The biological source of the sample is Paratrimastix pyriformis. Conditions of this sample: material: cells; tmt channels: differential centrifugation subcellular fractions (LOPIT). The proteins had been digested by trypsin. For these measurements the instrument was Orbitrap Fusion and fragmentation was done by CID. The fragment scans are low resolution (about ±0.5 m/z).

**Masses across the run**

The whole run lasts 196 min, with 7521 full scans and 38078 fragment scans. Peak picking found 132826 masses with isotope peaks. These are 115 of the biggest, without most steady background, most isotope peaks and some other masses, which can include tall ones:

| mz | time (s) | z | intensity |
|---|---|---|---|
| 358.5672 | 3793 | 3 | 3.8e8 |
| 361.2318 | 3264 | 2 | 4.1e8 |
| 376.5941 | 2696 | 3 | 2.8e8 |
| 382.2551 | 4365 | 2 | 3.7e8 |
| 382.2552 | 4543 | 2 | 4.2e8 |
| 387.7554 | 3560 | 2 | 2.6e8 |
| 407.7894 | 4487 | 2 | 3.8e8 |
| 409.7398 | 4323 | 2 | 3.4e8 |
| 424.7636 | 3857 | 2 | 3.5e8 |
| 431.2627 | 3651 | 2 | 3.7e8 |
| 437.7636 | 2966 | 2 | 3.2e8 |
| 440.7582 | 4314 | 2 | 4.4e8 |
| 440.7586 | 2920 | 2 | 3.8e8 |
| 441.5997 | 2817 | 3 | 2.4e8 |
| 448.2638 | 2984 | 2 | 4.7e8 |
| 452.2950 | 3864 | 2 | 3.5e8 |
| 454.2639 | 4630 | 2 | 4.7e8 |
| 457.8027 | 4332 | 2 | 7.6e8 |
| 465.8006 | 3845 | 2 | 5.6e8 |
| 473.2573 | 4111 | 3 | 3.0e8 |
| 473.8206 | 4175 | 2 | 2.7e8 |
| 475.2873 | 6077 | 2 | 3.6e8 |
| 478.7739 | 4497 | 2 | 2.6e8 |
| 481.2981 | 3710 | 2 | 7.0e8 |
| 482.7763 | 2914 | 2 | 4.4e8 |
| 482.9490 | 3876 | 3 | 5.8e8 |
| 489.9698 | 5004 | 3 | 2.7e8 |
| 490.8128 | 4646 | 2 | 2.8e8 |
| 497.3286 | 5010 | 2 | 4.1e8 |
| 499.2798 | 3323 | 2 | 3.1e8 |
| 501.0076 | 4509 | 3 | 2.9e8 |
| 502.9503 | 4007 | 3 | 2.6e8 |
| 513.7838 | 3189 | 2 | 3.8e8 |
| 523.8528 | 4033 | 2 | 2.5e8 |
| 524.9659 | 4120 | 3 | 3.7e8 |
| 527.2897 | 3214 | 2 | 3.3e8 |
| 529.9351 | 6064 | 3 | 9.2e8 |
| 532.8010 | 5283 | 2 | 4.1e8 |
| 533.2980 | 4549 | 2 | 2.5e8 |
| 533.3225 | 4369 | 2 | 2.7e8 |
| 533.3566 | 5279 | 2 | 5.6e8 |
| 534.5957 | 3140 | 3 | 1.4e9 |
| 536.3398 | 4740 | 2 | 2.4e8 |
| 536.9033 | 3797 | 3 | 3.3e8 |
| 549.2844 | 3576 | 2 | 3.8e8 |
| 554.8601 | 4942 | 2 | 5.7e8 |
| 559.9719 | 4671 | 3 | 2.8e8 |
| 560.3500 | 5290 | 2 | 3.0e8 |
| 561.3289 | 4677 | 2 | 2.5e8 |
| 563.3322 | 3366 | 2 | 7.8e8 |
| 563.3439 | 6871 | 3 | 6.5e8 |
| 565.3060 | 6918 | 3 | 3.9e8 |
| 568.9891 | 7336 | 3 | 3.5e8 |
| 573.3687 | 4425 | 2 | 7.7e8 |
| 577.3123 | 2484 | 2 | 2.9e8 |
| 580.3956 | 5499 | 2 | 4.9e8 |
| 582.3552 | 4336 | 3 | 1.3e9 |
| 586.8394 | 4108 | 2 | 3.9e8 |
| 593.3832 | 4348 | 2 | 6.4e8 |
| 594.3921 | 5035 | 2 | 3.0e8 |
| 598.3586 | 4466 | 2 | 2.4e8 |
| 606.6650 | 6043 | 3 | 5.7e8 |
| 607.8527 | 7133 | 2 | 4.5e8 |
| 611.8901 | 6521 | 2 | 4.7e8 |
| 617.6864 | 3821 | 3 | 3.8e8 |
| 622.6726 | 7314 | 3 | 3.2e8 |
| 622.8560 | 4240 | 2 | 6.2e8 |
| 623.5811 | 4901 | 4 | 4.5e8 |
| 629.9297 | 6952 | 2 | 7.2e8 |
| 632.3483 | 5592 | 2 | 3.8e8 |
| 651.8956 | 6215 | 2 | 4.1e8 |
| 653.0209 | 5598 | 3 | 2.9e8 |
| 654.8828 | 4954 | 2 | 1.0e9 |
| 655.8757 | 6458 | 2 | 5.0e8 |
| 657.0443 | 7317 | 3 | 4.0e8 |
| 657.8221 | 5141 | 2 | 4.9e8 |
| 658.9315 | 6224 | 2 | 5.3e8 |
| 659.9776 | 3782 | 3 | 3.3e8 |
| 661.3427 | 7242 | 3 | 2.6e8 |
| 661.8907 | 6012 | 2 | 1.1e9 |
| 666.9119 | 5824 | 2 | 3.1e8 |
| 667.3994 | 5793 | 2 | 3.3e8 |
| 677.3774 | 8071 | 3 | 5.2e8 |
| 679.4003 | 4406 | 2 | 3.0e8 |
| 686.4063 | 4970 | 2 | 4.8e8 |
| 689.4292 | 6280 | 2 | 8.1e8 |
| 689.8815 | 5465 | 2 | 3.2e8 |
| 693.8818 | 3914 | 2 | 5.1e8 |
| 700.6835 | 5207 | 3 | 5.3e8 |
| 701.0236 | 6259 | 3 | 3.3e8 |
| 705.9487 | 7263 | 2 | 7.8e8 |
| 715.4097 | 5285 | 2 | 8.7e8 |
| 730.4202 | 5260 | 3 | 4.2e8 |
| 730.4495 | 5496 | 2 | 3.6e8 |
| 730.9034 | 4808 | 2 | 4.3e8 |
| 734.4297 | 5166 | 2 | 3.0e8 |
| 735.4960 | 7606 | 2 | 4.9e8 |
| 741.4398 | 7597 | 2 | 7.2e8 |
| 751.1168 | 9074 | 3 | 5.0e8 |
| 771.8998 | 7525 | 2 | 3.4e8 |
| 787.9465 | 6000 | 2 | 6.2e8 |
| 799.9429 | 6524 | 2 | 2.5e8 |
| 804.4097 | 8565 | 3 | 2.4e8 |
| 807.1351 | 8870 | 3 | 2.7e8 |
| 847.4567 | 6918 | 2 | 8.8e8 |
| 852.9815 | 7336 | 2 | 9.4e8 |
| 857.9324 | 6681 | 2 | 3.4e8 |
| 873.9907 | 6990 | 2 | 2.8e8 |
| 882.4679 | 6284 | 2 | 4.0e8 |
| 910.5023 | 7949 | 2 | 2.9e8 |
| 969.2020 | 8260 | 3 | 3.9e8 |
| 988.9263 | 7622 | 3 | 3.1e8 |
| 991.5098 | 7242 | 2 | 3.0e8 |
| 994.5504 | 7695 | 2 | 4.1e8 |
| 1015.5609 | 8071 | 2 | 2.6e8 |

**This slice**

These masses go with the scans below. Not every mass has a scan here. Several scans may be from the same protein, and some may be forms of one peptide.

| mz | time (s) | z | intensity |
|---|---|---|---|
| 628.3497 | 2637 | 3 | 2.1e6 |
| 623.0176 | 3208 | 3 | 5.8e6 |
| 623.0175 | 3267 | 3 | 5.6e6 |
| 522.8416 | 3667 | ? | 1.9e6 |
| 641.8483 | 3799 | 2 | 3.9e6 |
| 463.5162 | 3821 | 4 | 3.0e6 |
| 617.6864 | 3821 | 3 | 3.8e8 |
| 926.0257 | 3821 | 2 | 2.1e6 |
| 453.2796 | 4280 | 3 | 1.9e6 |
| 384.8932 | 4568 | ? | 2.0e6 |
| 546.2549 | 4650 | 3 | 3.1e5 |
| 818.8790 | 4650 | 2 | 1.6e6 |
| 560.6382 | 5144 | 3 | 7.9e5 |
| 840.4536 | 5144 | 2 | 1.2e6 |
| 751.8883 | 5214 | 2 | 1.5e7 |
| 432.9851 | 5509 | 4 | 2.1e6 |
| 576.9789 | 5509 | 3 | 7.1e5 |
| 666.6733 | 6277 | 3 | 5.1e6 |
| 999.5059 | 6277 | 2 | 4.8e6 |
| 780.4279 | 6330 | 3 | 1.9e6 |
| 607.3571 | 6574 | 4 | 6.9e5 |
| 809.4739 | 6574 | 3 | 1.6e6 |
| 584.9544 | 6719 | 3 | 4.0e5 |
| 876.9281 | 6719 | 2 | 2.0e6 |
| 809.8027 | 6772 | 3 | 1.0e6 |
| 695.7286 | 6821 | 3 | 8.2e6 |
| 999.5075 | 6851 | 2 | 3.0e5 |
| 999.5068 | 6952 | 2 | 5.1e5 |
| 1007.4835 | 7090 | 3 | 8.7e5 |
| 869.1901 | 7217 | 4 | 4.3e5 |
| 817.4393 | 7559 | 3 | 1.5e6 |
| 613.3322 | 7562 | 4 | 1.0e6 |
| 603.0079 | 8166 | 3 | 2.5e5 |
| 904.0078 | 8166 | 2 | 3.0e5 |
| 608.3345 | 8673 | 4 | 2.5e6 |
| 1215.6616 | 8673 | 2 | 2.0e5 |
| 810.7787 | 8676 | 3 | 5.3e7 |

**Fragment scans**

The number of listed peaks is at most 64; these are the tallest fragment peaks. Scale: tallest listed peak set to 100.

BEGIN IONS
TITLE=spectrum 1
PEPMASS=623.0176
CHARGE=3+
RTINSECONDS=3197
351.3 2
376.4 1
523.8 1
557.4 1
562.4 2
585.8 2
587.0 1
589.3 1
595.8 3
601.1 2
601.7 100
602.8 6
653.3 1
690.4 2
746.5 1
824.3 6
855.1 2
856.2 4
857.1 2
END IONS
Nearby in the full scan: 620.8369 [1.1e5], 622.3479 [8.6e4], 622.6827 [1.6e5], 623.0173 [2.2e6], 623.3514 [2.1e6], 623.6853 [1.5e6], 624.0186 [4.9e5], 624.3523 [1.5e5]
Explained peaks: 690.4 is y5
Interpretation: (+229.16)-NK(+229.16)PTM(+15.99)MGAGEK(+229.16), probability 0.70 / (+229.16)-NK(+229.16)PTMM(+15.99)GAGEK(+229.16), probability 0.15
These differ only in where the modification sits.
Protein: Actin 2 (PAPYR_5869, A0ABQ8UGT6)

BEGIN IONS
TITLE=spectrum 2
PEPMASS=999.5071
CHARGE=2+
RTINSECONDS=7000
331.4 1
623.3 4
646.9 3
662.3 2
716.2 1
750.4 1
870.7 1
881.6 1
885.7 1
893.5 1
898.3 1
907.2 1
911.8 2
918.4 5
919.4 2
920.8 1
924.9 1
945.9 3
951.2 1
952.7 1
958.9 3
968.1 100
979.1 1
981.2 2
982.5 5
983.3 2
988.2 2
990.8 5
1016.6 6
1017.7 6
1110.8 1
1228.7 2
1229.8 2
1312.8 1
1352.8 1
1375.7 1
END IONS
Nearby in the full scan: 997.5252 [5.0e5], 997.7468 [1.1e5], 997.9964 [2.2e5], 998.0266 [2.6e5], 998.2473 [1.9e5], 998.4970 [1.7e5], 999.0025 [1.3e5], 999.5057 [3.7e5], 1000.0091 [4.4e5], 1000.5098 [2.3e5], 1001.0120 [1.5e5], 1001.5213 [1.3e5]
Explained peaks: 1016.6 is y10, 1228.7 is y12, 623.3 is b3, 982.5 is b6, 983.3 is b6 13C, 1229.8 is y12 13C
Interpretation: (+229.16)-TYEM(+15.99)PDGAIITLGSER, probability 0.90
Protein: Actin 2 (PAPYR_5869, A0ABQ8UGT6)

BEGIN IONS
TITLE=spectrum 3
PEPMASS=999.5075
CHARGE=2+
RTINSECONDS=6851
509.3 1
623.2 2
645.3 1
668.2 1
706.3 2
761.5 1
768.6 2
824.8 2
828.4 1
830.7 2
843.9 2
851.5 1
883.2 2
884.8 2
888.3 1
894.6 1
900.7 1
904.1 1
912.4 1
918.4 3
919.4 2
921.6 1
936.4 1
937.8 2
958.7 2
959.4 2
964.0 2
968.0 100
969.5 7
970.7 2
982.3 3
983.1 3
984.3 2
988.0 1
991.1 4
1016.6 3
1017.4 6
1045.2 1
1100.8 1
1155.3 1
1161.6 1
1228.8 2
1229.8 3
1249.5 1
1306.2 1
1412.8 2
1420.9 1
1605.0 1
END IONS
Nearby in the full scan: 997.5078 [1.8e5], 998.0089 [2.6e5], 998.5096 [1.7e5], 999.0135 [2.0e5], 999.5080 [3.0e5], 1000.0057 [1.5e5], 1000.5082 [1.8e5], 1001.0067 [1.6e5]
The same precursor as scan 2, but 2 min earlier. Shared peaks include scan 2's b6, y10 and y12.
Explained peaks: 959.4 is y9, 1016.6 is y10, 1228.8 is y12, 982.3 is b6
Interpretation: (+229.16)-TYEM(+15.99)PDGAIITLGSER, probability 0.90
Protein: Actin 2 (PAPYR_5869, A0ABQ8UGT6)

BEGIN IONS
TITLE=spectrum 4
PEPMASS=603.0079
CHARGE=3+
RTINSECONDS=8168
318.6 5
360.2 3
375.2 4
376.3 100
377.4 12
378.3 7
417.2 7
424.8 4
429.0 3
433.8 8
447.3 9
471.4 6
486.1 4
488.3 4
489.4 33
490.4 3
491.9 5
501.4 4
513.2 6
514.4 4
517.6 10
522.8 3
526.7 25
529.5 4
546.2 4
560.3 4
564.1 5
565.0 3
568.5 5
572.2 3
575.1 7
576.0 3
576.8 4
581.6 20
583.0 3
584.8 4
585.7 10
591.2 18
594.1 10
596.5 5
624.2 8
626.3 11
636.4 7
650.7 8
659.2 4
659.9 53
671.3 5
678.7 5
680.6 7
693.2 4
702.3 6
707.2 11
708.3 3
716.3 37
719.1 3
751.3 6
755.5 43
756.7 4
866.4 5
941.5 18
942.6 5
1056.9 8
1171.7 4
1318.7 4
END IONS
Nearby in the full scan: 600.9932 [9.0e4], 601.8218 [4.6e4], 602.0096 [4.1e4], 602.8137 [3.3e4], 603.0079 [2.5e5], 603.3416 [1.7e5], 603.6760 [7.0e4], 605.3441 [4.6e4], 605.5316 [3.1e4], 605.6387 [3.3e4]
Explained peaks: 376.3 is y1, 489.4 is y2, 636.4 is y3, 866.4 is y5, 433.8 is y5++, 526.7 is y6++, 591.2 is y7++, 626.3 is b4, 755.5 is b5, 941.5 is b6, 1171.7 is b8, 1318.7 is b9, 659.9 is b9++, 716.3 is b10++, 377.4 is y1 13C, 490.4 is y2 13C, 942.6 is b6 13C
Interpretation: (+229.16)-GIILEWDDM(+15.99)LK(+229.16), probability 0.99
Protein: Actin 2 (PAPYR_5869, A0ABQ8UGT6)

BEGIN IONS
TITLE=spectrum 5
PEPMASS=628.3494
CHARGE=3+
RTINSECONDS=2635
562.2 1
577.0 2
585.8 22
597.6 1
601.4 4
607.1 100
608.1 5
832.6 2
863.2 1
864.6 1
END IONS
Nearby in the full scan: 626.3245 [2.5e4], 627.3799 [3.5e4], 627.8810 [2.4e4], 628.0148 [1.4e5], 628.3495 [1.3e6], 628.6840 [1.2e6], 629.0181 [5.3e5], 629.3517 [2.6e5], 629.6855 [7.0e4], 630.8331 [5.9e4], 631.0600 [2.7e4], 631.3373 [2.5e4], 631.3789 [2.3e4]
Explained peaks: no ion series assigned
Interpretation: (+229.16)-NK(+229.16)PTM(+15.99)M(+15.99)GAGEK(+229.16), probability 0.60
Protein: Actin 2 (PAPYR_5869, A0ABQ8UGT6), if the peptide is right

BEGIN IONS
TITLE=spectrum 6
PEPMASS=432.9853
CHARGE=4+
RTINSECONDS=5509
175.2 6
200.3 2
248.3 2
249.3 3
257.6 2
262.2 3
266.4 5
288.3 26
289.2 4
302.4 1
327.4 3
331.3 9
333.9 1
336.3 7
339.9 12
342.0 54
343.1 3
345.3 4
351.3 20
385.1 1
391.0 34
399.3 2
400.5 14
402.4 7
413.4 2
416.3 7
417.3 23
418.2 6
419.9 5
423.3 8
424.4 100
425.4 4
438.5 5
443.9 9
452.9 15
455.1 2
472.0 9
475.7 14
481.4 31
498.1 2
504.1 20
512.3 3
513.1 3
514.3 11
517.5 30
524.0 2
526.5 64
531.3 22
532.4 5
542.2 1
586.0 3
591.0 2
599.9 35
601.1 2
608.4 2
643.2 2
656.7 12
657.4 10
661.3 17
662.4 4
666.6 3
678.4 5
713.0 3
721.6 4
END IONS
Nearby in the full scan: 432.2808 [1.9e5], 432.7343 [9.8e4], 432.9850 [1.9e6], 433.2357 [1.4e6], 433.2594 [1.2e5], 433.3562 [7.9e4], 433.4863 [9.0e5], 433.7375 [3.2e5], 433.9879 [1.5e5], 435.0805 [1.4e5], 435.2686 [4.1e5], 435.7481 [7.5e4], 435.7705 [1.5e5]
Explained peaks: 175.2 is y1, 288.3 is y2, 417.3 is y3, 531.3 is y4, 678.4 is y5, 339.9 is y5++, 666.6 is b3, 452.9 is b5++, 526.5 is b6++, 351.3 is b6+++, 599.9 is b7++, 400.5 is b7+++, 656.7 is b8++, 721.6 is b9++, 481.4 is b9+++, 399.3 is y3-H2O, 514.3 is y4-NH3, 661.3 is y5-NH3, 443.9 is b5-H2O++, 517.5 is b6-H2O++, 418.2 is y3 13C, 662.4 is y5-NH3 13C
Interpretation: (+229.16)-IWHHTFFNELR, probability 0.99
Protein: Actin 2 (PAPYR_5869, A0ABQ8UGT6)

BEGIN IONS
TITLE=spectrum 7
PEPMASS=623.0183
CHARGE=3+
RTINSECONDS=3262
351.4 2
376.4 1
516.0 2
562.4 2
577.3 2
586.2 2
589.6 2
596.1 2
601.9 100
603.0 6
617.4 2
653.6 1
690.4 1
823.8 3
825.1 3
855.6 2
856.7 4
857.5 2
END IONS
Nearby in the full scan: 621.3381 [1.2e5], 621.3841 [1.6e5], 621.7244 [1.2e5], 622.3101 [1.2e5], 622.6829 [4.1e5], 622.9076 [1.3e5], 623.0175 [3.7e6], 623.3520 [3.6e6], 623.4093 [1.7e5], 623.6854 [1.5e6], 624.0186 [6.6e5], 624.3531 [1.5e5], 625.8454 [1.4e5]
Explained peaks: 690.4 is y5, 516.0 is b5++
Interpretation: (+229.16)-NK(+229.16)PTMM(+15.99)GAGEK(+229.16), probability 0.60 / (+229.16)-NK(+229.16)PTM(+15.99)MGAGEK(+229.16), probability 0.30
These differ only in where the modification sits.
Protein: Actin 2 (PAPYR_5869, A0ABQ8UGT6)

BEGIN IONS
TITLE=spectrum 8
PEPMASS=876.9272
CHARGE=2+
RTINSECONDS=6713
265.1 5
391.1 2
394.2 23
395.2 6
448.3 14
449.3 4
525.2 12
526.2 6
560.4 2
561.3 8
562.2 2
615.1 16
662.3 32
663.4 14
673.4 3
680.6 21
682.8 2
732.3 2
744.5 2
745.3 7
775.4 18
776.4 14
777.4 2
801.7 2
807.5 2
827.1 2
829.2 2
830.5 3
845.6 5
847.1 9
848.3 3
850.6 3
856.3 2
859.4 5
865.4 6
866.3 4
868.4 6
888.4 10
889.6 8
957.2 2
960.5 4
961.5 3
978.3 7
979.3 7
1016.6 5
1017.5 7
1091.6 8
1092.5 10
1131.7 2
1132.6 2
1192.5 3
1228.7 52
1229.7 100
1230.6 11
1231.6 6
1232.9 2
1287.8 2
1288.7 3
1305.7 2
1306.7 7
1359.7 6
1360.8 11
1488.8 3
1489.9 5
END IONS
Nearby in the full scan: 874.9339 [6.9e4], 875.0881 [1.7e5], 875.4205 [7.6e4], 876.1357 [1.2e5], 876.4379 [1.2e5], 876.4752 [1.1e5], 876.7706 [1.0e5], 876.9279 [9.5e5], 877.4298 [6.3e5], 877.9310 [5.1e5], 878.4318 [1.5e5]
Explained peaks: 391.1 is y3, 448.3 is y4, 561.3 is y5, 662.3 is y6, 775.4 is y7, 888.4 is y8, 1016.6 is y10, 1131.7 is y11, 1228.7 is y12, 615.1 is y12++, 1359.7 is y13, 680.6 is y13++, 1488.8 is y14, 265.1 is b2, 394.2 is b3, 525.2 is b4, 865.4 is b8, 978.3 is b9, 1091.6 is b10, 1192.5 is b11, 1305.7 is b12, 847.1 is b8-H2O, 960.5 is b9-H2O, 395.2 is b3 13C, 449.3 is y4 13C, 562.2 is y5 13C, 663.4 is y6 13C, 848.3 is b8-H2O 13C, 866.3 is b8 13C, 961.5 is b9-H2O 13C
Interpretation: TYEMPDGAIITLGSER, probability 0.99
Protein: Actin 2 (PAPYR_5869, A0ABQ8UGT6)

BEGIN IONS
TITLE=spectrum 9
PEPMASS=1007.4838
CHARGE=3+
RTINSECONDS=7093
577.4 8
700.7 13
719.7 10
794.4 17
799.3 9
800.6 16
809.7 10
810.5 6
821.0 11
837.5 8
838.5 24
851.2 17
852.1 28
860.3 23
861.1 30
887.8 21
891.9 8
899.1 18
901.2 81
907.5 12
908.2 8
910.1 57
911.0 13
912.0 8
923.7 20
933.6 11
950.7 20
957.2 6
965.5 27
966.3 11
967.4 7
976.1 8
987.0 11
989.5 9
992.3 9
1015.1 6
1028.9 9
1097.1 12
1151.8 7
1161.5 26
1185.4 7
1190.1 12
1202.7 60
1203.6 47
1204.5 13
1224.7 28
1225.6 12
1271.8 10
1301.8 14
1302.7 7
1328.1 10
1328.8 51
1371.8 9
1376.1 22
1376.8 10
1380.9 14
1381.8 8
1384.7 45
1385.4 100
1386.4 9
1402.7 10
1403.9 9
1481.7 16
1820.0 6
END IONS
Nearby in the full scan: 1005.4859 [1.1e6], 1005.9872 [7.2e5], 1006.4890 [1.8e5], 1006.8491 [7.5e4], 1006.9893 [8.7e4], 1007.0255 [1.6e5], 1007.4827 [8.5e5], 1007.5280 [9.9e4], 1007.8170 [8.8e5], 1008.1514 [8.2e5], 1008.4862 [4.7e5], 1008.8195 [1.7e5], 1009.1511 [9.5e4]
Explained peaks: 700.7 is y6, 1202.7 is y10, 1301.8 is y11, 1402.7 is y12, 821.0 is y14++, 899.1 is y16++, 1028.9 is y19++, 1151.8 is y21++, 965.5 is b7, 1224.7 is b10, 1380.9 is b12, 1481.7 is b13, 860.3 is b15++, 910.1 is b16++, 1015.1 is b18++, 1161.5 is b20++, 1190.1 is b21++, 1328.1 is b23++, 1384.7 is b24++, 976.1 is y18-H2O++, 901.2 is b16-H2O++, 966.3 is b7 13C, 1203.6 is y10 13C, 1225.6 is b10 13C, 1302.7 is y11 13C, 1381.8 is b12 13C, 1403.9 is y12 13C
Interpretation: (+229.16)-TTGMVMDSGDGVTHTVPIYEGYNLPH, probability 0.99
Protein: Actin 2 (PAPYR_5869, A0ABQ8UGT6)

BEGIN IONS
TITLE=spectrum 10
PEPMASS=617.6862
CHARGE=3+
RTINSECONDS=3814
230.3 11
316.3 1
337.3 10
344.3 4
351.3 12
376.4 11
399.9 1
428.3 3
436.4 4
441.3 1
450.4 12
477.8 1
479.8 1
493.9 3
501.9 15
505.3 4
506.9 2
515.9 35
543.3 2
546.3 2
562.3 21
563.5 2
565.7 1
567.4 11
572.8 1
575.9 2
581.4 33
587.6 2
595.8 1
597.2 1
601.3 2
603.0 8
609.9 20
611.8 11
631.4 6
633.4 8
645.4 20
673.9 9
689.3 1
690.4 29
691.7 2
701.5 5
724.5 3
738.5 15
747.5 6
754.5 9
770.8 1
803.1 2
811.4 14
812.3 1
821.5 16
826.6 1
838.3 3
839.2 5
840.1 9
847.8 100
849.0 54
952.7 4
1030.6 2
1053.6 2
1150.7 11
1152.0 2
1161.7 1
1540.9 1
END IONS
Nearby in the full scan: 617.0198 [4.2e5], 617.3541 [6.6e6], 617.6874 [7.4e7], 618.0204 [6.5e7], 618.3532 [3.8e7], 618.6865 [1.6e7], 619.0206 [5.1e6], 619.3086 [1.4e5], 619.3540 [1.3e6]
Explained peaks: 376.4 is y1, 505.3 is y2, 562.3 is y3, 633.4 is y4, 690.4 is y5, 821.5 is y6, 952.7 is y7, 1053.6 is y8, 1150.7 is y9, 754.5 is y10++, 344.3 is b1, 701.5 is b2, 351.3 is b2++, 450.4 is b4++, 515.9 is b5++, 1161.7 is b6, 581.4 is b6++, 609.9 is b7++, 645.4 is b8++, 673.9 is b9++, 738.5 is b10++, 506.9 is b5-H2O++, 611.8 is p-H2O+++
Interpretation: (+229.16)-NK(+229.16)PTMMGAGEK(+229.16), probability 0.99
Protein: Actin 2 (PAPYR_5869, A0ABQ8UGT6)

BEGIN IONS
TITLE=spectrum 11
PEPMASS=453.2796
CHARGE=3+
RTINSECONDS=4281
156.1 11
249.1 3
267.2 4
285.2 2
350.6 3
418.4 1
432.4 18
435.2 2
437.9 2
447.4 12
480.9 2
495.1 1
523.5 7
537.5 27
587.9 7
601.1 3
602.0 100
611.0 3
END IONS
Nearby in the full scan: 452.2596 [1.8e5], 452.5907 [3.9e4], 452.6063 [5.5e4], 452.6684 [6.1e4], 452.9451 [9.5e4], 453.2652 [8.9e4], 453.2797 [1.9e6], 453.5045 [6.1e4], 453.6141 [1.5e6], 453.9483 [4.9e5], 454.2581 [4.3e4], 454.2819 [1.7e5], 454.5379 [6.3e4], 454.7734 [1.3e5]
Explained peaks: 156.1 is y1, 285.2 is y2, 432.4 is b3++, 537.5 is b5++, 602.0 is b6++, 267.2 is y2-H2O, 447.4 is p-H2O+++
Interpretation: (+229.16)-LK(+229.16)YPIEH, probability 0.99
Protein: Actin 2 (PAPYR_5869, A0ABQ8UGT6)

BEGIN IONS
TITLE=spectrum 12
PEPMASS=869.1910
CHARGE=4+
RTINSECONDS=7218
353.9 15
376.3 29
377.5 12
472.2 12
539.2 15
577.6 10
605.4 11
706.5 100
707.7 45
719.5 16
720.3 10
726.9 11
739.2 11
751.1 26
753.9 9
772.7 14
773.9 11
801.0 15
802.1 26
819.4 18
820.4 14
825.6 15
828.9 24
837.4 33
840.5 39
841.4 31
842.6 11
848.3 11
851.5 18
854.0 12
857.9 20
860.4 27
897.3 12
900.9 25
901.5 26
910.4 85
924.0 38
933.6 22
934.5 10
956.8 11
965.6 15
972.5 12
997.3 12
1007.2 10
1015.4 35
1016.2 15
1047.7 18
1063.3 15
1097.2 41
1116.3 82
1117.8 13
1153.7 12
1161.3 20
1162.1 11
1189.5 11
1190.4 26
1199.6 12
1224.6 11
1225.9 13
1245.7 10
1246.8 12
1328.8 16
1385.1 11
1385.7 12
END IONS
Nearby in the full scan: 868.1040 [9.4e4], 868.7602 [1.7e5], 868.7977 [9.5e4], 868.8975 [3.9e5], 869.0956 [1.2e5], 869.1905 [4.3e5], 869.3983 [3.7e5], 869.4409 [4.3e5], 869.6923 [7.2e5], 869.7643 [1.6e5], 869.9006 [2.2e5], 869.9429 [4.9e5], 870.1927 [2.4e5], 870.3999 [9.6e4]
Compared with scan 9, this peptide measures about 453.31 Da heavier. The peaks in common include that scan's b7, b10, b15++, b16++, b18++, b20++ and b24++. Shifted by that mass, divided by the ion's charge: that scan's y6 to 1153.7 (y10 here), y14++ to 1047.7 (y18++ here).
Explained peaks: 472.2 is y4, 706.5 is y6, 353.9 is y6++, 819.4 is y7, 933.6 is y8, 1153.7 is y10, 577.6 is y10++, 997.3 is y17++, 1047.7 is y18++, 1097.2 is y19++, 837.4 is y23+++, 719.5 is b5, 965.6 is b7, 1224.6 is b10, 860.4 is b15++, 910.4 is b16++, 1015.4 is b18++, 1161.3 is b20++, 1189.5 is b21++, 1385.1 is b24++, 851.5 is b15-H2O++, 707.7 is y6 13C, 720.3 is b5 13C, 934.5 is y8 13C
Interpretation: (+229.16)-TTGMVMDSGDGVTHTVPIYEGYNLPHAILR, probability 0.99
Protein: Actin 2 (PAPYR_5869, A0ABQ8UGT6)

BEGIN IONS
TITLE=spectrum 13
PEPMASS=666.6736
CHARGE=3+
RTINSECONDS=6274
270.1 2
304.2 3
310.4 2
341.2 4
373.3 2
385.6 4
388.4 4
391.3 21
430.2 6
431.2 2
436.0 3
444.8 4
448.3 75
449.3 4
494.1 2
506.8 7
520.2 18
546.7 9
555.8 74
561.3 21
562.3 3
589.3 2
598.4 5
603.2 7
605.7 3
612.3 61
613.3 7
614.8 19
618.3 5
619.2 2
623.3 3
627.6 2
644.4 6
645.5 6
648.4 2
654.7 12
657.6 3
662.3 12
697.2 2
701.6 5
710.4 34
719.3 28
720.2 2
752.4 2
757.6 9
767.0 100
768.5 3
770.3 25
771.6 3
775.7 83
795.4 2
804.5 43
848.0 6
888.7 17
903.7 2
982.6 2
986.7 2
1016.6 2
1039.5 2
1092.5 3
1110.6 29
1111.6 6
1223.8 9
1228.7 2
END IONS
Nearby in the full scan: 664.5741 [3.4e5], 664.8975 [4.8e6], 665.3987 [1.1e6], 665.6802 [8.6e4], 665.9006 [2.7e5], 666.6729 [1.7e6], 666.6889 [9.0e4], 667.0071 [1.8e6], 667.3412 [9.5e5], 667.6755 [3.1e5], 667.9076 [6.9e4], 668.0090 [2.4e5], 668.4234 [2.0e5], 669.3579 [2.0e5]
The same neutral mass as scan 2, in a different charge state, but 12 min earlier. Shared peaks include scan 2's b3, b6, y10 and y12.
Explained peaks: 304.2 is y2, 391.3 is y3, 448.3 is y4, 561.3 is y5, 662.3 is y6, 775.7 is y7, 388.4 is y7++, 888.7 is y8, 444.8 is y8++, 1016.6 is y10, 1228.7 is y12, 614.8 is y12++, 623.3 is b3, 770.3 is b4, 982.6 is b6, 1039.5 is b7, 520.2 is b7++, 1110.6 is b8, 555.8 is b8++, 1223.8 is b9, 612.3 is b9++, 719.3 is b11++, 804.5 is b13++, 848.0 is b14++, 373.3 is y3-H2O, 430.2 is y4-H2O, 644.4 is y6-H2O, 757.6 is y7-H2O, 752.4 is b4-H2O, 1092.5 is b8-H2O, 546.7 is b8-H2O++, 710.4 is b11-H2O++, 767.0 is b12-H2O++, 431.2 is y4-H2O 13C, 449.3 is y4 13C, 562.3 is y5 13C, 1111.6 is b8 13C
Interpretation: (+229.16)-TYEM(+15.99)PDGAIITLGSER, probability 0.99
Protein: Actin 2 (PAPYR_5869, A0ABQ8UGT6)

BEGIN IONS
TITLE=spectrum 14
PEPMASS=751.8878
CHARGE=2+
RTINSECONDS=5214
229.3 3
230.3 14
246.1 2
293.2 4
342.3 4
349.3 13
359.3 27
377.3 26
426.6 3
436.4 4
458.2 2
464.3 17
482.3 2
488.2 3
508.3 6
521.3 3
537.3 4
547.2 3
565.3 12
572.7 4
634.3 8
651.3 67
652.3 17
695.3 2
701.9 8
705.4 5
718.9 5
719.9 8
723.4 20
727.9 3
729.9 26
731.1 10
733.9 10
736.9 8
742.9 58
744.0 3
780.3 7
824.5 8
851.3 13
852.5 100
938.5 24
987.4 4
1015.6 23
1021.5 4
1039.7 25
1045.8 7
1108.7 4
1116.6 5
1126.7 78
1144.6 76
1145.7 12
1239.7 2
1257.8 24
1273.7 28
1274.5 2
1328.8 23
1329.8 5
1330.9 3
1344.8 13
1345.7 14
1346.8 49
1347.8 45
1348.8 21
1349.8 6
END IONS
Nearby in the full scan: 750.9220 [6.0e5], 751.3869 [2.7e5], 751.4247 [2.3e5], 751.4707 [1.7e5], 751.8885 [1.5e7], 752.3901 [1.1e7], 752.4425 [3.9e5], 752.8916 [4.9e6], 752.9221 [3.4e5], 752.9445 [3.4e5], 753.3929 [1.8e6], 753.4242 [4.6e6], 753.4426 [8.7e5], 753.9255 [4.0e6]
Explained peaks: 246.1 is y2, 359.3 is y3, 488.2 is y4, 651.3 is y5, 938.5 is y8, 1039.7 is y9, 1126.7 is y10, 377.3 is b1, 464.3 is b2, 565.3 is b3, 723.4 is b5, 852.5 is b6, 1015.6 is b7, 1144.6 is b8, 1257.8 is b9, 1328.8 is b10, 342.3 is y3-NH3, 1021.5 is y9-H2O, 1108.7 is y10-H2O, 547.2 is b3-H2O, 705.4 is b5-H2O, 1239.7 is b9-H2O, 349.3 is a1, 436.4 is a2, 537.3 is a3, 824.5 is a6, 1116.6 is a8, 742.9 is p-H2O++, 1145.7 is b8 13C, 1329.8 is b10 13C
Interpretation: (+229.16)-FSTSAEYEIAR, probability 0.99
Protein: Actin 2 (PAPYR_5869, A0ABQ8UGT6)

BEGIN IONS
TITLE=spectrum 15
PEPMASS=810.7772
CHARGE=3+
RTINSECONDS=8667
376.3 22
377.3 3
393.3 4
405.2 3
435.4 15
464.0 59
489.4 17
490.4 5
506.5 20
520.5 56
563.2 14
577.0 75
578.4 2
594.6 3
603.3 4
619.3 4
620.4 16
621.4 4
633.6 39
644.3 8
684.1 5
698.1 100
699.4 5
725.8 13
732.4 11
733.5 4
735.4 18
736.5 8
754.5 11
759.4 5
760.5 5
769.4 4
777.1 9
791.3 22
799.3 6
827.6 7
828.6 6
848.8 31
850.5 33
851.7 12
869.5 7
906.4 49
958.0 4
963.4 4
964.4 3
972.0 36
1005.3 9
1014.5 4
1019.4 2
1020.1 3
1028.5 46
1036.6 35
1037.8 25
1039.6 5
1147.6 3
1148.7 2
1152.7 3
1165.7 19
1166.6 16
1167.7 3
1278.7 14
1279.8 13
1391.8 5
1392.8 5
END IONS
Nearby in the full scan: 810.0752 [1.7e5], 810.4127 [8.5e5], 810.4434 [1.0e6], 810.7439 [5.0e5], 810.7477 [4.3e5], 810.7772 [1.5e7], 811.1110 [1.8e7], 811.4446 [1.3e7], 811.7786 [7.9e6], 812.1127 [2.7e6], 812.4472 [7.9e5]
Explained peaks: 376.3 is y1, 489.4 is y2, 620.4 is y3, 735.4 is y4, 850.5 is y5, 1036.6 is y6, 1165.7 is y7, 1278.7 is y8, 1391.8 is y9, 393.3 is b1, 732.4 is b4, 869.5 is b5, 435.4 is b5++, 464.0 is b6++, 1039.6 is b7, 520.5 is b7++, 1152.7 is b8, 577.0 is b8++, 633.6 is b9++, 698.1 is b10++, 791.3 is b11++, 848.8 is b12++, 906.4 is b13++, 1147.6 is y7-H2O, 377.3 is y1 13C, 621.4 is y3 13C, 733.5 is b4 13C, 736.5 is y4 13C, 1037.8 is y6 13C, 1166.6 is y7 13C, 1279.8 is y8 13C, 1392.8 is y9 13C
Interpretation: (+229.16)-YPIEHGIILEWDDMLK(+229.16), probability 0.99
Protein: Actin 2 (PAPYR_5869, A0ABQ8UGT6)

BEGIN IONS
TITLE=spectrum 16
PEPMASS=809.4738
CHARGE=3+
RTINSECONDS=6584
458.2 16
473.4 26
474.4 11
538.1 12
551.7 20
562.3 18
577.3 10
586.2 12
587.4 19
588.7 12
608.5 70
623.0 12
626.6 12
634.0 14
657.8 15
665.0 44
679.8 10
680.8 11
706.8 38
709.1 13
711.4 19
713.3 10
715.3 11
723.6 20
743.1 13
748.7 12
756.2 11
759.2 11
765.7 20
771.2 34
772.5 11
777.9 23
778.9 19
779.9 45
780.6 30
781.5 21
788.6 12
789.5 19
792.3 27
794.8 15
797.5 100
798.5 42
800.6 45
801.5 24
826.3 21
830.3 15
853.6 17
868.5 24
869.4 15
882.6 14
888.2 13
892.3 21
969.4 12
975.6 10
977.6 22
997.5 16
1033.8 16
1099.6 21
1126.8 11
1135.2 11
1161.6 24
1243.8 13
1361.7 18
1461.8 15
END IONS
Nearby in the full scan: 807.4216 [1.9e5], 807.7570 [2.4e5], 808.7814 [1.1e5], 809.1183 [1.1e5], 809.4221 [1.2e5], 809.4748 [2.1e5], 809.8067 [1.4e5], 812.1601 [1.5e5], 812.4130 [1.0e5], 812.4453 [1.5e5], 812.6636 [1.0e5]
Explained peaks: 473.4 is y2, 587.4 is y3, 797.5 is y5, 868.5 is y6, 997.5 is y7, 608.5 is b9++, 665.0 is b10++, 715.3 is b11++, 779.9 is b12++, 977.6 is b16++, 474.4 is y2 13C, 798.5 is y5 13C, 869.4 is y6 13C
Interpretation: (+229.16)-VAPEEHPILLTEAPLNPK(+229.16), probability 0.99
Protein: Actin 2 (PAPYR_5869, A0ABQ8UGT6)

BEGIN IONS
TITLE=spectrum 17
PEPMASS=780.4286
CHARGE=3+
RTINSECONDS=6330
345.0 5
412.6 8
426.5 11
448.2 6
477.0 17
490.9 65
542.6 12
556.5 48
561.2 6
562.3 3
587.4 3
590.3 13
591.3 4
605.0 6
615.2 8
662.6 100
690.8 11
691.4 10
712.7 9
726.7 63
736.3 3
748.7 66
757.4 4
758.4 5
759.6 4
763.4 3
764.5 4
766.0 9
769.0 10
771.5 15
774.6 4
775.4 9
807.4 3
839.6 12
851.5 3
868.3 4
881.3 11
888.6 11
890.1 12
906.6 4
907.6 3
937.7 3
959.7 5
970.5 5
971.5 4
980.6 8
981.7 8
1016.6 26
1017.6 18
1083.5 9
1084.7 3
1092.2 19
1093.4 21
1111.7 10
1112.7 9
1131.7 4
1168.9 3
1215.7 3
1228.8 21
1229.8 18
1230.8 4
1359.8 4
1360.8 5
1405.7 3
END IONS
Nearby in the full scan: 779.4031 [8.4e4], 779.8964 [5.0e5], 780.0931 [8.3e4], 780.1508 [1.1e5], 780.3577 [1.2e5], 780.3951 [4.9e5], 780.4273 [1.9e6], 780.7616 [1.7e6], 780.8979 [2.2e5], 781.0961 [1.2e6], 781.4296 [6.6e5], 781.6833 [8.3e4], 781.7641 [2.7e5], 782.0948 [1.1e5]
Against scan 8, this peptide measures about 586.42 Da heavier. Shared peaks include scan 8's y5, y7, y8, y10, y11, y12, y12++ and y13. Shifted by that mass: that scan's b2 to 851.5 (b3 here), b3 to 980.6 (b4 here), b4 to 1111.7 (b5 here).
Explained peaks: 448.2 is y4, 561.2 is y5, 775.4 is y7, 888.6 is y8, 959.7 is y9, 1016.6 is y10, 1131.7 is y11, 1228.8 is y12, 615.2 is y12++, 1359.8 is y13, 587.4 is b1, 345.0 is b2++, 851.5 is b3, 426.5 is b3++, 980.6 is b4, 490.9 is b4++, 1111.7 is b5, 556.5 is b5++, 605.0 is b6++, 690.8 is b8++, 726.7 is b9++, 839.6 is b11++, 890.1 is b12++, 1083.5 is b16++, 881.3 is b12-H2O++, 937.7 is b13-H2O++, 662.6 is b7++ or y6, 562.3 is y5 13C, 1017.6 is y10 13C, 1229.8 is y12 13C
Interpretation: (+229.16)-K(+229.16)TYEMPDGAIITLGSER, probability 0.99
Protein: Actin 2 (PAPYR_5869, A0ABQ8UGT6)

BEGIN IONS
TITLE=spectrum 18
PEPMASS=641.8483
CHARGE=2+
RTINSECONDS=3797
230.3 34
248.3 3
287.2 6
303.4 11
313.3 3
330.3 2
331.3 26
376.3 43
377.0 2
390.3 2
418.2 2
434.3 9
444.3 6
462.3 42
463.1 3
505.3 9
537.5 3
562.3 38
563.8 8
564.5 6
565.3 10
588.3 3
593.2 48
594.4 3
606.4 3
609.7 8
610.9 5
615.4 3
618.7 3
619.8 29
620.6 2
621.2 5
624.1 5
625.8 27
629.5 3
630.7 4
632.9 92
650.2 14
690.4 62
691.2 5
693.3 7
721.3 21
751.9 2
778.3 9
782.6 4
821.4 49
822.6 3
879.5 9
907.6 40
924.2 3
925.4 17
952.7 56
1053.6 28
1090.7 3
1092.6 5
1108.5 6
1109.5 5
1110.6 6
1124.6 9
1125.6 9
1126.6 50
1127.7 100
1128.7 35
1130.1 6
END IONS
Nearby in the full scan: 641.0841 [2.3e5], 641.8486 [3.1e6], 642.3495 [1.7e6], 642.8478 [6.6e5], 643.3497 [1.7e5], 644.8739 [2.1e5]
Against scan 10, this peptide measures about 568.35 Da lighter. Recurring here: scan 10's y1, y2, y3, y5, y6 and y7. Moved by the same mass: that scan's b6 to 593.2 (b3 here).
Explained peaks: 376.3 is y1, 505.3 is y2, 562.3 is y3, 690.4 is y5, 821.4 is y6, 952.7 is y7, 331.3 is b1, 462.3 is b2, 593.2 is b3, 650.2 is b4, 721.3 is b5, 778.3 is b6, 907.6 is b7, 615.4 is y4-H2O, 444.3 is b2-H2O, 303.4 is a1, 434.3 is a2, 565.3 is a3, 693.3 is a5, 879.5 is a7, 632.9 is p-H2O++, 594.4 is b3 13C, 691.2 is y5 13C, 822.6 is y6 13C
Interpretation: (+229.16)-TMMGAGEK(+229.16), probability 0.99
Protein: Actin 2 (PAPYR_5869, A0ABQ8UGT6)

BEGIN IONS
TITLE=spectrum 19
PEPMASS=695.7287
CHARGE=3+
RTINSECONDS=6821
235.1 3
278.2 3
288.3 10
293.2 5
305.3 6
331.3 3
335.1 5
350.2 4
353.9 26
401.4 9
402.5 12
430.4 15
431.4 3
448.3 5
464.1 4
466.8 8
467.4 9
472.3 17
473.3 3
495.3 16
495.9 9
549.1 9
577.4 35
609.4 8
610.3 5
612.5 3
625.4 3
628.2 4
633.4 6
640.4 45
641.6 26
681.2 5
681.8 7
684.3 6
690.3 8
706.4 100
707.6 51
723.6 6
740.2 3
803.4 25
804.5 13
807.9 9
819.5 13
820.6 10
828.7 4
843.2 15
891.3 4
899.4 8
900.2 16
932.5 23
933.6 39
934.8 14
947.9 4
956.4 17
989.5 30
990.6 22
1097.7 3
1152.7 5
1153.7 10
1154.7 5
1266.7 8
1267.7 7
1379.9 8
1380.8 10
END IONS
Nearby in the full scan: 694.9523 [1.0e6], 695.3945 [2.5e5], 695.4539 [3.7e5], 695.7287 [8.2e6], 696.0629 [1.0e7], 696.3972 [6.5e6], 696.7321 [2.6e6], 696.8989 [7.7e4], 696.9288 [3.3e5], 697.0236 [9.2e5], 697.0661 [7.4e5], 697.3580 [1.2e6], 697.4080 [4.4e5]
Against scan 12, this peptide measures about 1388.57 Da lighter. Shared peaks include scan 12's y4, y6, y6++, y7, y8 and y10. Shifted by that mass, divided by the ion's charge: scan 12's b21++ to 495.3 (b7++ here).
Explained peaks: 288.3 is y2, 401.4 is y3, 472.3 is y4, 609.4 is y5, 305.3 is y5++, 706.4 is y6, 353.9 is y6++, 819.5 is y7, 933.6 is y8, 467.4 is y8++, 549.1 is y9++, 1153.7 is y10, 723.6 is y12++, 828.7 is y14++, 331.3 is b1, 430.4 is b2, 640.4 is b4, 803.4 is b5, 932.5 is b6, 989.5 is b7, 495.3 is b7++, 1152.7 is b8, 1266.7 is b9, 1379.9 is b10, 807.9 is b12++, 843.2 is b13++, 899.4 is b14++, 956.4 is b15++, 612.5 is a4, 402.5 is b5++ or a2, 431.4 is b2 13C, 473.3 is y4 13C, 707.6 is y6 13C, 804.5 is b5 13C, 990.6 is b7 13C, 1154.7 is y10 13C, 1267.7 is b9 13C
Interpretation: (+229.16)-TVPIYEGYNLPHAILR, probability 0.95
Protein: Actin 2 (PAPYR_5869, A0ABQ8UGT6)

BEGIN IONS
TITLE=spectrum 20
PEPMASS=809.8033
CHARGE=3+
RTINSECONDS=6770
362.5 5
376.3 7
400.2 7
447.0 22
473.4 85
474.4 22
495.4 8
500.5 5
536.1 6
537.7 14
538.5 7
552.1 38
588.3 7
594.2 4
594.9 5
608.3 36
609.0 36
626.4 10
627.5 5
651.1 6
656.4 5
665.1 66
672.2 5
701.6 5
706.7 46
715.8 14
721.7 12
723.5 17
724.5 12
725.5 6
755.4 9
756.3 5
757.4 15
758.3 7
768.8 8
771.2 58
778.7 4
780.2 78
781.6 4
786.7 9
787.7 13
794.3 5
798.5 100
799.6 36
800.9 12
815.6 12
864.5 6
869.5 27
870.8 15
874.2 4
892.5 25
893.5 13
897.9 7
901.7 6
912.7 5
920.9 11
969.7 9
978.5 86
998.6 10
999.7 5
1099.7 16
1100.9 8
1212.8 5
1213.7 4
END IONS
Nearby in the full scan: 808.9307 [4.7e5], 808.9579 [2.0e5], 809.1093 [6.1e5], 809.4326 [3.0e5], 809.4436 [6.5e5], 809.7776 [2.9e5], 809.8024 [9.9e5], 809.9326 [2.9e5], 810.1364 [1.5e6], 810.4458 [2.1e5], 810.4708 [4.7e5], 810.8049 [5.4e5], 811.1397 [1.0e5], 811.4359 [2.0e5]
Against scan 16, the neutral mass is about 0.99 Da heavier. Recurring here: scan 16's b9++, b10++, b12++ and y2.
Explained peaks: 376.3 is y1, 473.4 is y2, 588.3 is y3, 701.6 is y4, 798.5 is y5, 869.5 is y6, 998.6 is y7, 1099.7 is y8, 1212.8 is y9, 901.7 is y14++, 400.2 is b2, 626.4 is b4, 755.4 is b5, 892.5 is b6, 447.0 is b6++, 495.4 is b7++, 552.1 is b8++, 608.3 is b9++, 665.1 is b10++, 715.8 is b11++, 780.2 is b12++, 815.6 is b13++, 920.9 is b15++, 978.5 is b16++, 781.6 is y5-NH3, 706.7 is b11-H2O++, 771.2 is b12-H2O++, 474.4 is y2 13C, 627.5 is b4 13C, 756.3 is b5 13C, 799.6 is y5 13C, 893.5 is b6 13C, 999.7 is y7 13C, 1100.9 is y8 13C, 1213.7 is y9 13C
Interpretation: (+229.16)-VAPEEHPILLTEAPLN(+0.98)PK(+229.16), probability 0.98
Protein: Actin 2 (PAPYR_5869, A0ABQ8UGT6)

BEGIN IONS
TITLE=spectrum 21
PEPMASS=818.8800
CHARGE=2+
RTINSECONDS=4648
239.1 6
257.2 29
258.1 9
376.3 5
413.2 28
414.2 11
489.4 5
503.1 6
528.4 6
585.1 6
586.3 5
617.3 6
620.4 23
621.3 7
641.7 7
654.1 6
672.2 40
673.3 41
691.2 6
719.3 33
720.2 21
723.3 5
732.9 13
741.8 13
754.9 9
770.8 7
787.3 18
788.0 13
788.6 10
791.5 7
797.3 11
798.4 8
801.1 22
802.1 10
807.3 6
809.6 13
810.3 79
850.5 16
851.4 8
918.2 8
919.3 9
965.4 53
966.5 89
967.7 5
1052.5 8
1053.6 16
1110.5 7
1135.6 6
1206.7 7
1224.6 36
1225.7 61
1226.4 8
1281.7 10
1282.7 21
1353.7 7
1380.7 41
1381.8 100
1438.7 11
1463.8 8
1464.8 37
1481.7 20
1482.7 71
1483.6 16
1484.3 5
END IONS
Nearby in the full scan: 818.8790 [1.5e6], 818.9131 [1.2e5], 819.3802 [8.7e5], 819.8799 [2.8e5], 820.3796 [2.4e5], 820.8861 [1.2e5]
Against scan 9, this peptide measures about 1383.68 Da lighter. The peaks in common include scan 9's b7, b10, b12 and b13.
Explained peaks: 257.2 is y2, 413.2 is y4, 528.4 is y5, 585.1 is y6, 672.2 is y7, 787.3 is y8, 918.2 is y9, 489.4 is b3, 620.4 is b4, 719.3 is b5, 850.5 is b6, 965.4 is b7, 1052.5 is b8, 1224.6 is b10, 1281.7 is b11, 1380.7 is b12, 1481.7 is b13, 239.1 is y2-H2O, 1206.7 is b10-H2O, 1463.8 is b13-H2O, 810.3 is p-H2O++, 621.3 is b4 13C, 851.4 is b6 13C
Interpretation: (+229.16)-TTGMVMDSGDGVTH, probability 0.99
Protein: Actin 2 (PAPYR_5869, A0ABQ8UGT6)

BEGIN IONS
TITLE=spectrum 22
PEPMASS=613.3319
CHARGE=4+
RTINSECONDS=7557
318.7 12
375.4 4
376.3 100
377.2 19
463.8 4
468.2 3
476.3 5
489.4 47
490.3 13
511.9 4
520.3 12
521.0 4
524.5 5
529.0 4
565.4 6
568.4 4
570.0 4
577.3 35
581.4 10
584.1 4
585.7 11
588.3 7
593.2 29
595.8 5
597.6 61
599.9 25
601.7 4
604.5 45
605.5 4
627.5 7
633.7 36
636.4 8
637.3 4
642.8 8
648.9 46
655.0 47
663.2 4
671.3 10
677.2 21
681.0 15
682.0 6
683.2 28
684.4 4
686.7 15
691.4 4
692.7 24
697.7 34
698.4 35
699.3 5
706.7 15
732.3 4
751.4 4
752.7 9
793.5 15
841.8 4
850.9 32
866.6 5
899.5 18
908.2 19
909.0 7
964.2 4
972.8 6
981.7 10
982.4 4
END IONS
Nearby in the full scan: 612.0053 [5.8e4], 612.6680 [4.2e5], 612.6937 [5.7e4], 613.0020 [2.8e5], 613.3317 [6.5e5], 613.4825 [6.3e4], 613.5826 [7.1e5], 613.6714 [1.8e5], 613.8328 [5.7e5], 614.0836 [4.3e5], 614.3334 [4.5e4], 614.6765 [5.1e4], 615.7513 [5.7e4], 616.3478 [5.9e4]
Compared with scan 15, this peptide measures about 19.99 Da heavier. Shared peaks include that scan's b4, b7++, b8++, b9++, y1 and y2.
Explained peaks: 376.3 is y1, 489.4 is y2, 636.4 is y3, 318.7 is y3++, 751.4 is y4, 866.6 is y5, 706.7 is y9++, 732.3 is b4, 520.3 is b7++, 577.3 is b8++, 633.7 is b9++, 850.9 is b12++, 908.2 is b13++, 981.7 is b14++, 377.2 is y1 13C, 637.3 is y3 13C
Interpretation: (+229.16)-YPIEHGIILEW(+3.99)DDM(+15.99)LK(+229.16), probability 0.90
Protein: Actin 2 (PAPYR_5869, A0ABQ8UGT6)

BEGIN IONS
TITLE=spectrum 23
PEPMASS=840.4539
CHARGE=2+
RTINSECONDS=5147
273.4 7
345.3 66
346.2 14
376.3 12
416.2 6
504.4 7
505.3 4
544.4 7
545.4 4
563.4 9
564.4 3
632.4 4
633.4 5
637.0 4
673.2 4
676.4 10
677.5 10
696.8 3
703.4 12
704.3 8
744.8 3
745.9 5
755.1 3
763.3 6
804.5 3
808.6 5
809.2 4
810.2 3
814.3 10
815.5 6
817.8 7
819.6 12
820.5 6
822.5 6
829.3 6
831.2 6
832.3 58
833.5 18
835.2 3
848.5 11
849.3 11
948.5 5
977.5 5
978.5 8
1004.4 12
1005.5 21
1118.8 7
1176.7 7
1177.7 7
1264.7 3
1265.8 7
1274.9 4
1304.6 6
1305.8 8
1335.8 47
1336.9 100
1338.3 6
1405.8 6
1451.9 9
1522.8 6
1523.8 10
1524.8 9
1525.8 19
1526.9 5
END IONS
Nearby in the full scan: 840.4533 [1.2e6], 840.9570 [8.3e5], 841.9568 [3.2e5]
Explained peaks: 376.3 is y1, 504.4 is y2, 632.4 is y3, 703.4 is y4, 1004.4 is y7, 1264.7 is y9, 1335.8 is y10, 345.3 is b1, 416.2 is b2, 563.4 is b3, 676.4 is b4, 848.5 is b6, 977.5 is b7, 1176.7 is b9, 1304.6 is b10, 564.4 is b3 13C
Interpretation: (+229.16)-DAFIGDEAQQK(+229.16), probability 0.99
Protein: Actin 2 (PAPYR_5869, A0ABQ8UGT6)

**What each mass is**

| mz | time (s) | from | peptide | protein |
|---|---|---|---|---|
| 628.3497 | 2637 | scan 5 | (+229.16)-NK(+229.16)PTM(+15.99)M(+15.99)GAGEK(+229.16) (uncertain) | Actin 2 (A0ABQ8UGT6), if the peptide is right |
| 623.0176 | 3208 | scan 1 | (+229.16)-NK(+229.16)PTM(+15.99)MGAGEK(+229.16) (site uncertain) | Actin 2 (A0ABQ8UGT6) |
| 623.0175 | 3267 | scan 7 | (+229.16)-NK(+229.16)PTMM(+15.99)GAGEK(+229.16) (site uncertain) | Actin 2 (A0ABQ8UGT6) |
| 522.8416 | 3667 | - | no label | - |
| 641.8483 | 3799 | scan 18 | (+229.16)-TMMGAGEK(+229.16) | Actin 2 (A0ABQ8UGT6) |
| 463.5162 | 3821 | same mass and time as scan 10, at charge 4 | (+229.16)-NK(+229.16)PTMMGAGEK(+229.16) | Actin 2 (A0ABQ8UGT6) |
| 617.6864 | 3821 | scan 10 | (+229.16)-NK(+229.16)PTMMGAGEK(+229.16) | Actin 2 (A0ABQ8UGT6) |
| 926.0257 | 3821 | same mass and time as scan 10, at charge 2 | (+229.16)-NK(+229.16)PTMMGAGEK(+229.16) | Actin 2 (A0ABQ8UGT6) |
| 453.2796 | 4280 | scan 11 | (+229.16)-LK(+229.16)YPIEH | Actin 2 (A0ABQ8UGT6) |
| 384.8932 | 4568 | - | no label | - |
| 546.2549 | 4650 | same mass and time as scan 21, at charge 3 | (+229.16)-TTGMVMDSGDGVTH | Actin 2 (A0ABQ8UGT6) |
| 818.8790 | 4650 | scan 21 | (+229.16)-TTGMVMDSGDGVTH | Actin 2 (A0ABQ8UGT6) |
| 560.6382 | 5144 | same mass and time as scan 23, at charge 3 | (+229.16)-DAFIGDEAQQK(+229.16) | Actin 2 (A0ABQ8UGT6) |
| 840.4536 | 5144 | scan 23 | (+229.16)-DAFIGDEAQQK(+229.16) | Actin 2 (A0ABQ8UGT6) |
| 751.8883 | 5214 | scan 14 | (+229.16)-FSTSAEYEIAR | Actin 2 (A0ABQ8UGT6) |
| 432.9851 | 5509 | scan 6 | (+229.16)-IWHHTFFNELR | Actin 2 (A0ABQ8UGT6) |
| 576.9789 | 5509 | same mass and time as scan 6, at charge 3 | (+229.16)-IWHHTFFNELR | Actin 2 (A0ABQ8UGT6) |
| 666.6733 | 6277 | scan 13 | (+229.16)-TYEM(+15.99)PDGAIITLGSER | Actin 2 (A0ABQ8UGT6) |
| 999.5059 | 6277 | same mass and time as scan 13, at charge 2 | (+229.16)-TYEM(+15.99)PDGAIITLGSER | Actin 2 (A0ABQ8UGT6) |
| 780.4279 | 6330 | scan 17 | (+229.16)-K(+229.16)TYEMPDGAIITLGSER | Actin 2 (A0ABQ8UGT6) |
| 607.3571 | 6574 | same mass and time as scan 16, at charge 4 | (+229.16)-VAPEEHPILLTEAPLNPK(+229.16) | Actin 2 (A0ABQ8UGT6) |
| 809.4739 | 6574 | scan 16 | (+229.16)-VAPEEHPILLTEAPLNPK(+229.16) | Actin 2 (A0ABQ8UGT6) |
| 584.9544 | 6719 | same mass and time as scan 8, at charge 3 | TYEMPDGAIITLGSER | Actin 2 (A0ABQ8UGT6) |
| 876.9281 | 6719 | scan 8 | TYEMPDGAIITLGSER | Actin 2 (A0ABQ8UGT6) |
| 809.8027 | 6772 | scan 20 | (+229.16)-VAPEEHPILLTEAPLN(+0.98)PK(+229.16) | Actin 2 (A0ABQ8UGT6) |
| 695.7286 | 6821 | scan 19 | (+229.16)-TVPIYEGYNLPHAILR | Actin 2 (A0ABQ8UGT6) |
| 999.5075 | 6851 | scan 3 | (+229.16)-TYEM(+15.99)PDGAIITLGSER | Actin 2 (A0ABQ8UGT6) |
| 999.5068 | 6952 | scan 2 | (+229.16)-TYEM(+15.99)PDGAIITLGSER | Actin 2 (A0ABQ8UGT6) |
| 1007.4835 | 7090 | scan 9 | (+229.16)-TTGMVMDSGDGVTHTVPIYEGYNLPH | Actin 2 (A0ABQ8UGT6) |
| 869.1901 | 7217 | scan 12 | (+229.16)-TTGMVMDSGDGVTHTVPIYEGYNLPHAILR | Actin 2 (A0ABQ8UGT6) |
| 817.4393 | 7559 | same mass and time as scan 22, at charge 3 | (+229.16)-YPIEHGIILEW(+3.99)DDM(+15.99)LK(+229.16) | Actin 2 (A0ABQ8UGT6) |
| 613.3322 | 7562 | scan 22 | (+229.16)-YPIEHGIILEW(+3.99)DDM(+15.99)LK(+229.16) | Actin 2 (A0ABQ8UGT6) |
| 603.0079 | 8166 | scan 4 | (+229.16)-GIILEWDDM(+15.99)LK(+229.16) | Actin 2 (A0ABQ8UGT6) |
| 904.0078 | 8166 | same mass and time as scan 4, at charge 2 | (+229.16)-GIILEWDDM(+15.99)LK(+229.16) | Actin 2 (A0ABQ8UGT6) |
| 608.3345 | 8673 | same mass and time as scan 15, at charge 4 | (+229.16)-YPIEHGIILEWDDMLK(+229.16) | Actin 2 (A0ABQ8UGT6) |
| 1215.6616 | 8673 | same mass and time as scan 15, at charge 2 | (+229.16)-YPIEHGIILEWDDMLK(+229.16) | Actin 2 (A0ABQ8UGT6) |
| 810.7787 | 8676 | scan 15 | (+229.16)-YPIEHGIILEWDDMLK(+229.16) | Actin 2 (A0ABQ8UGT6) |

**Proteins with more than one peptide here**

- Scans 1, 2, 3, 4, 6, 7, 8, 9, 10, 11, 12, 13, 14, 15, 16, 17, 18, 19, 20, 21, 22 and 23: 15 peptides of Actin 2 (PAPYR_5869, A0ABQ8UGT6). These scans cover residues 127-148, 154-200, 235-264, 287-297 and 325-341 of its 462 residues. Scan 5 may belong here too.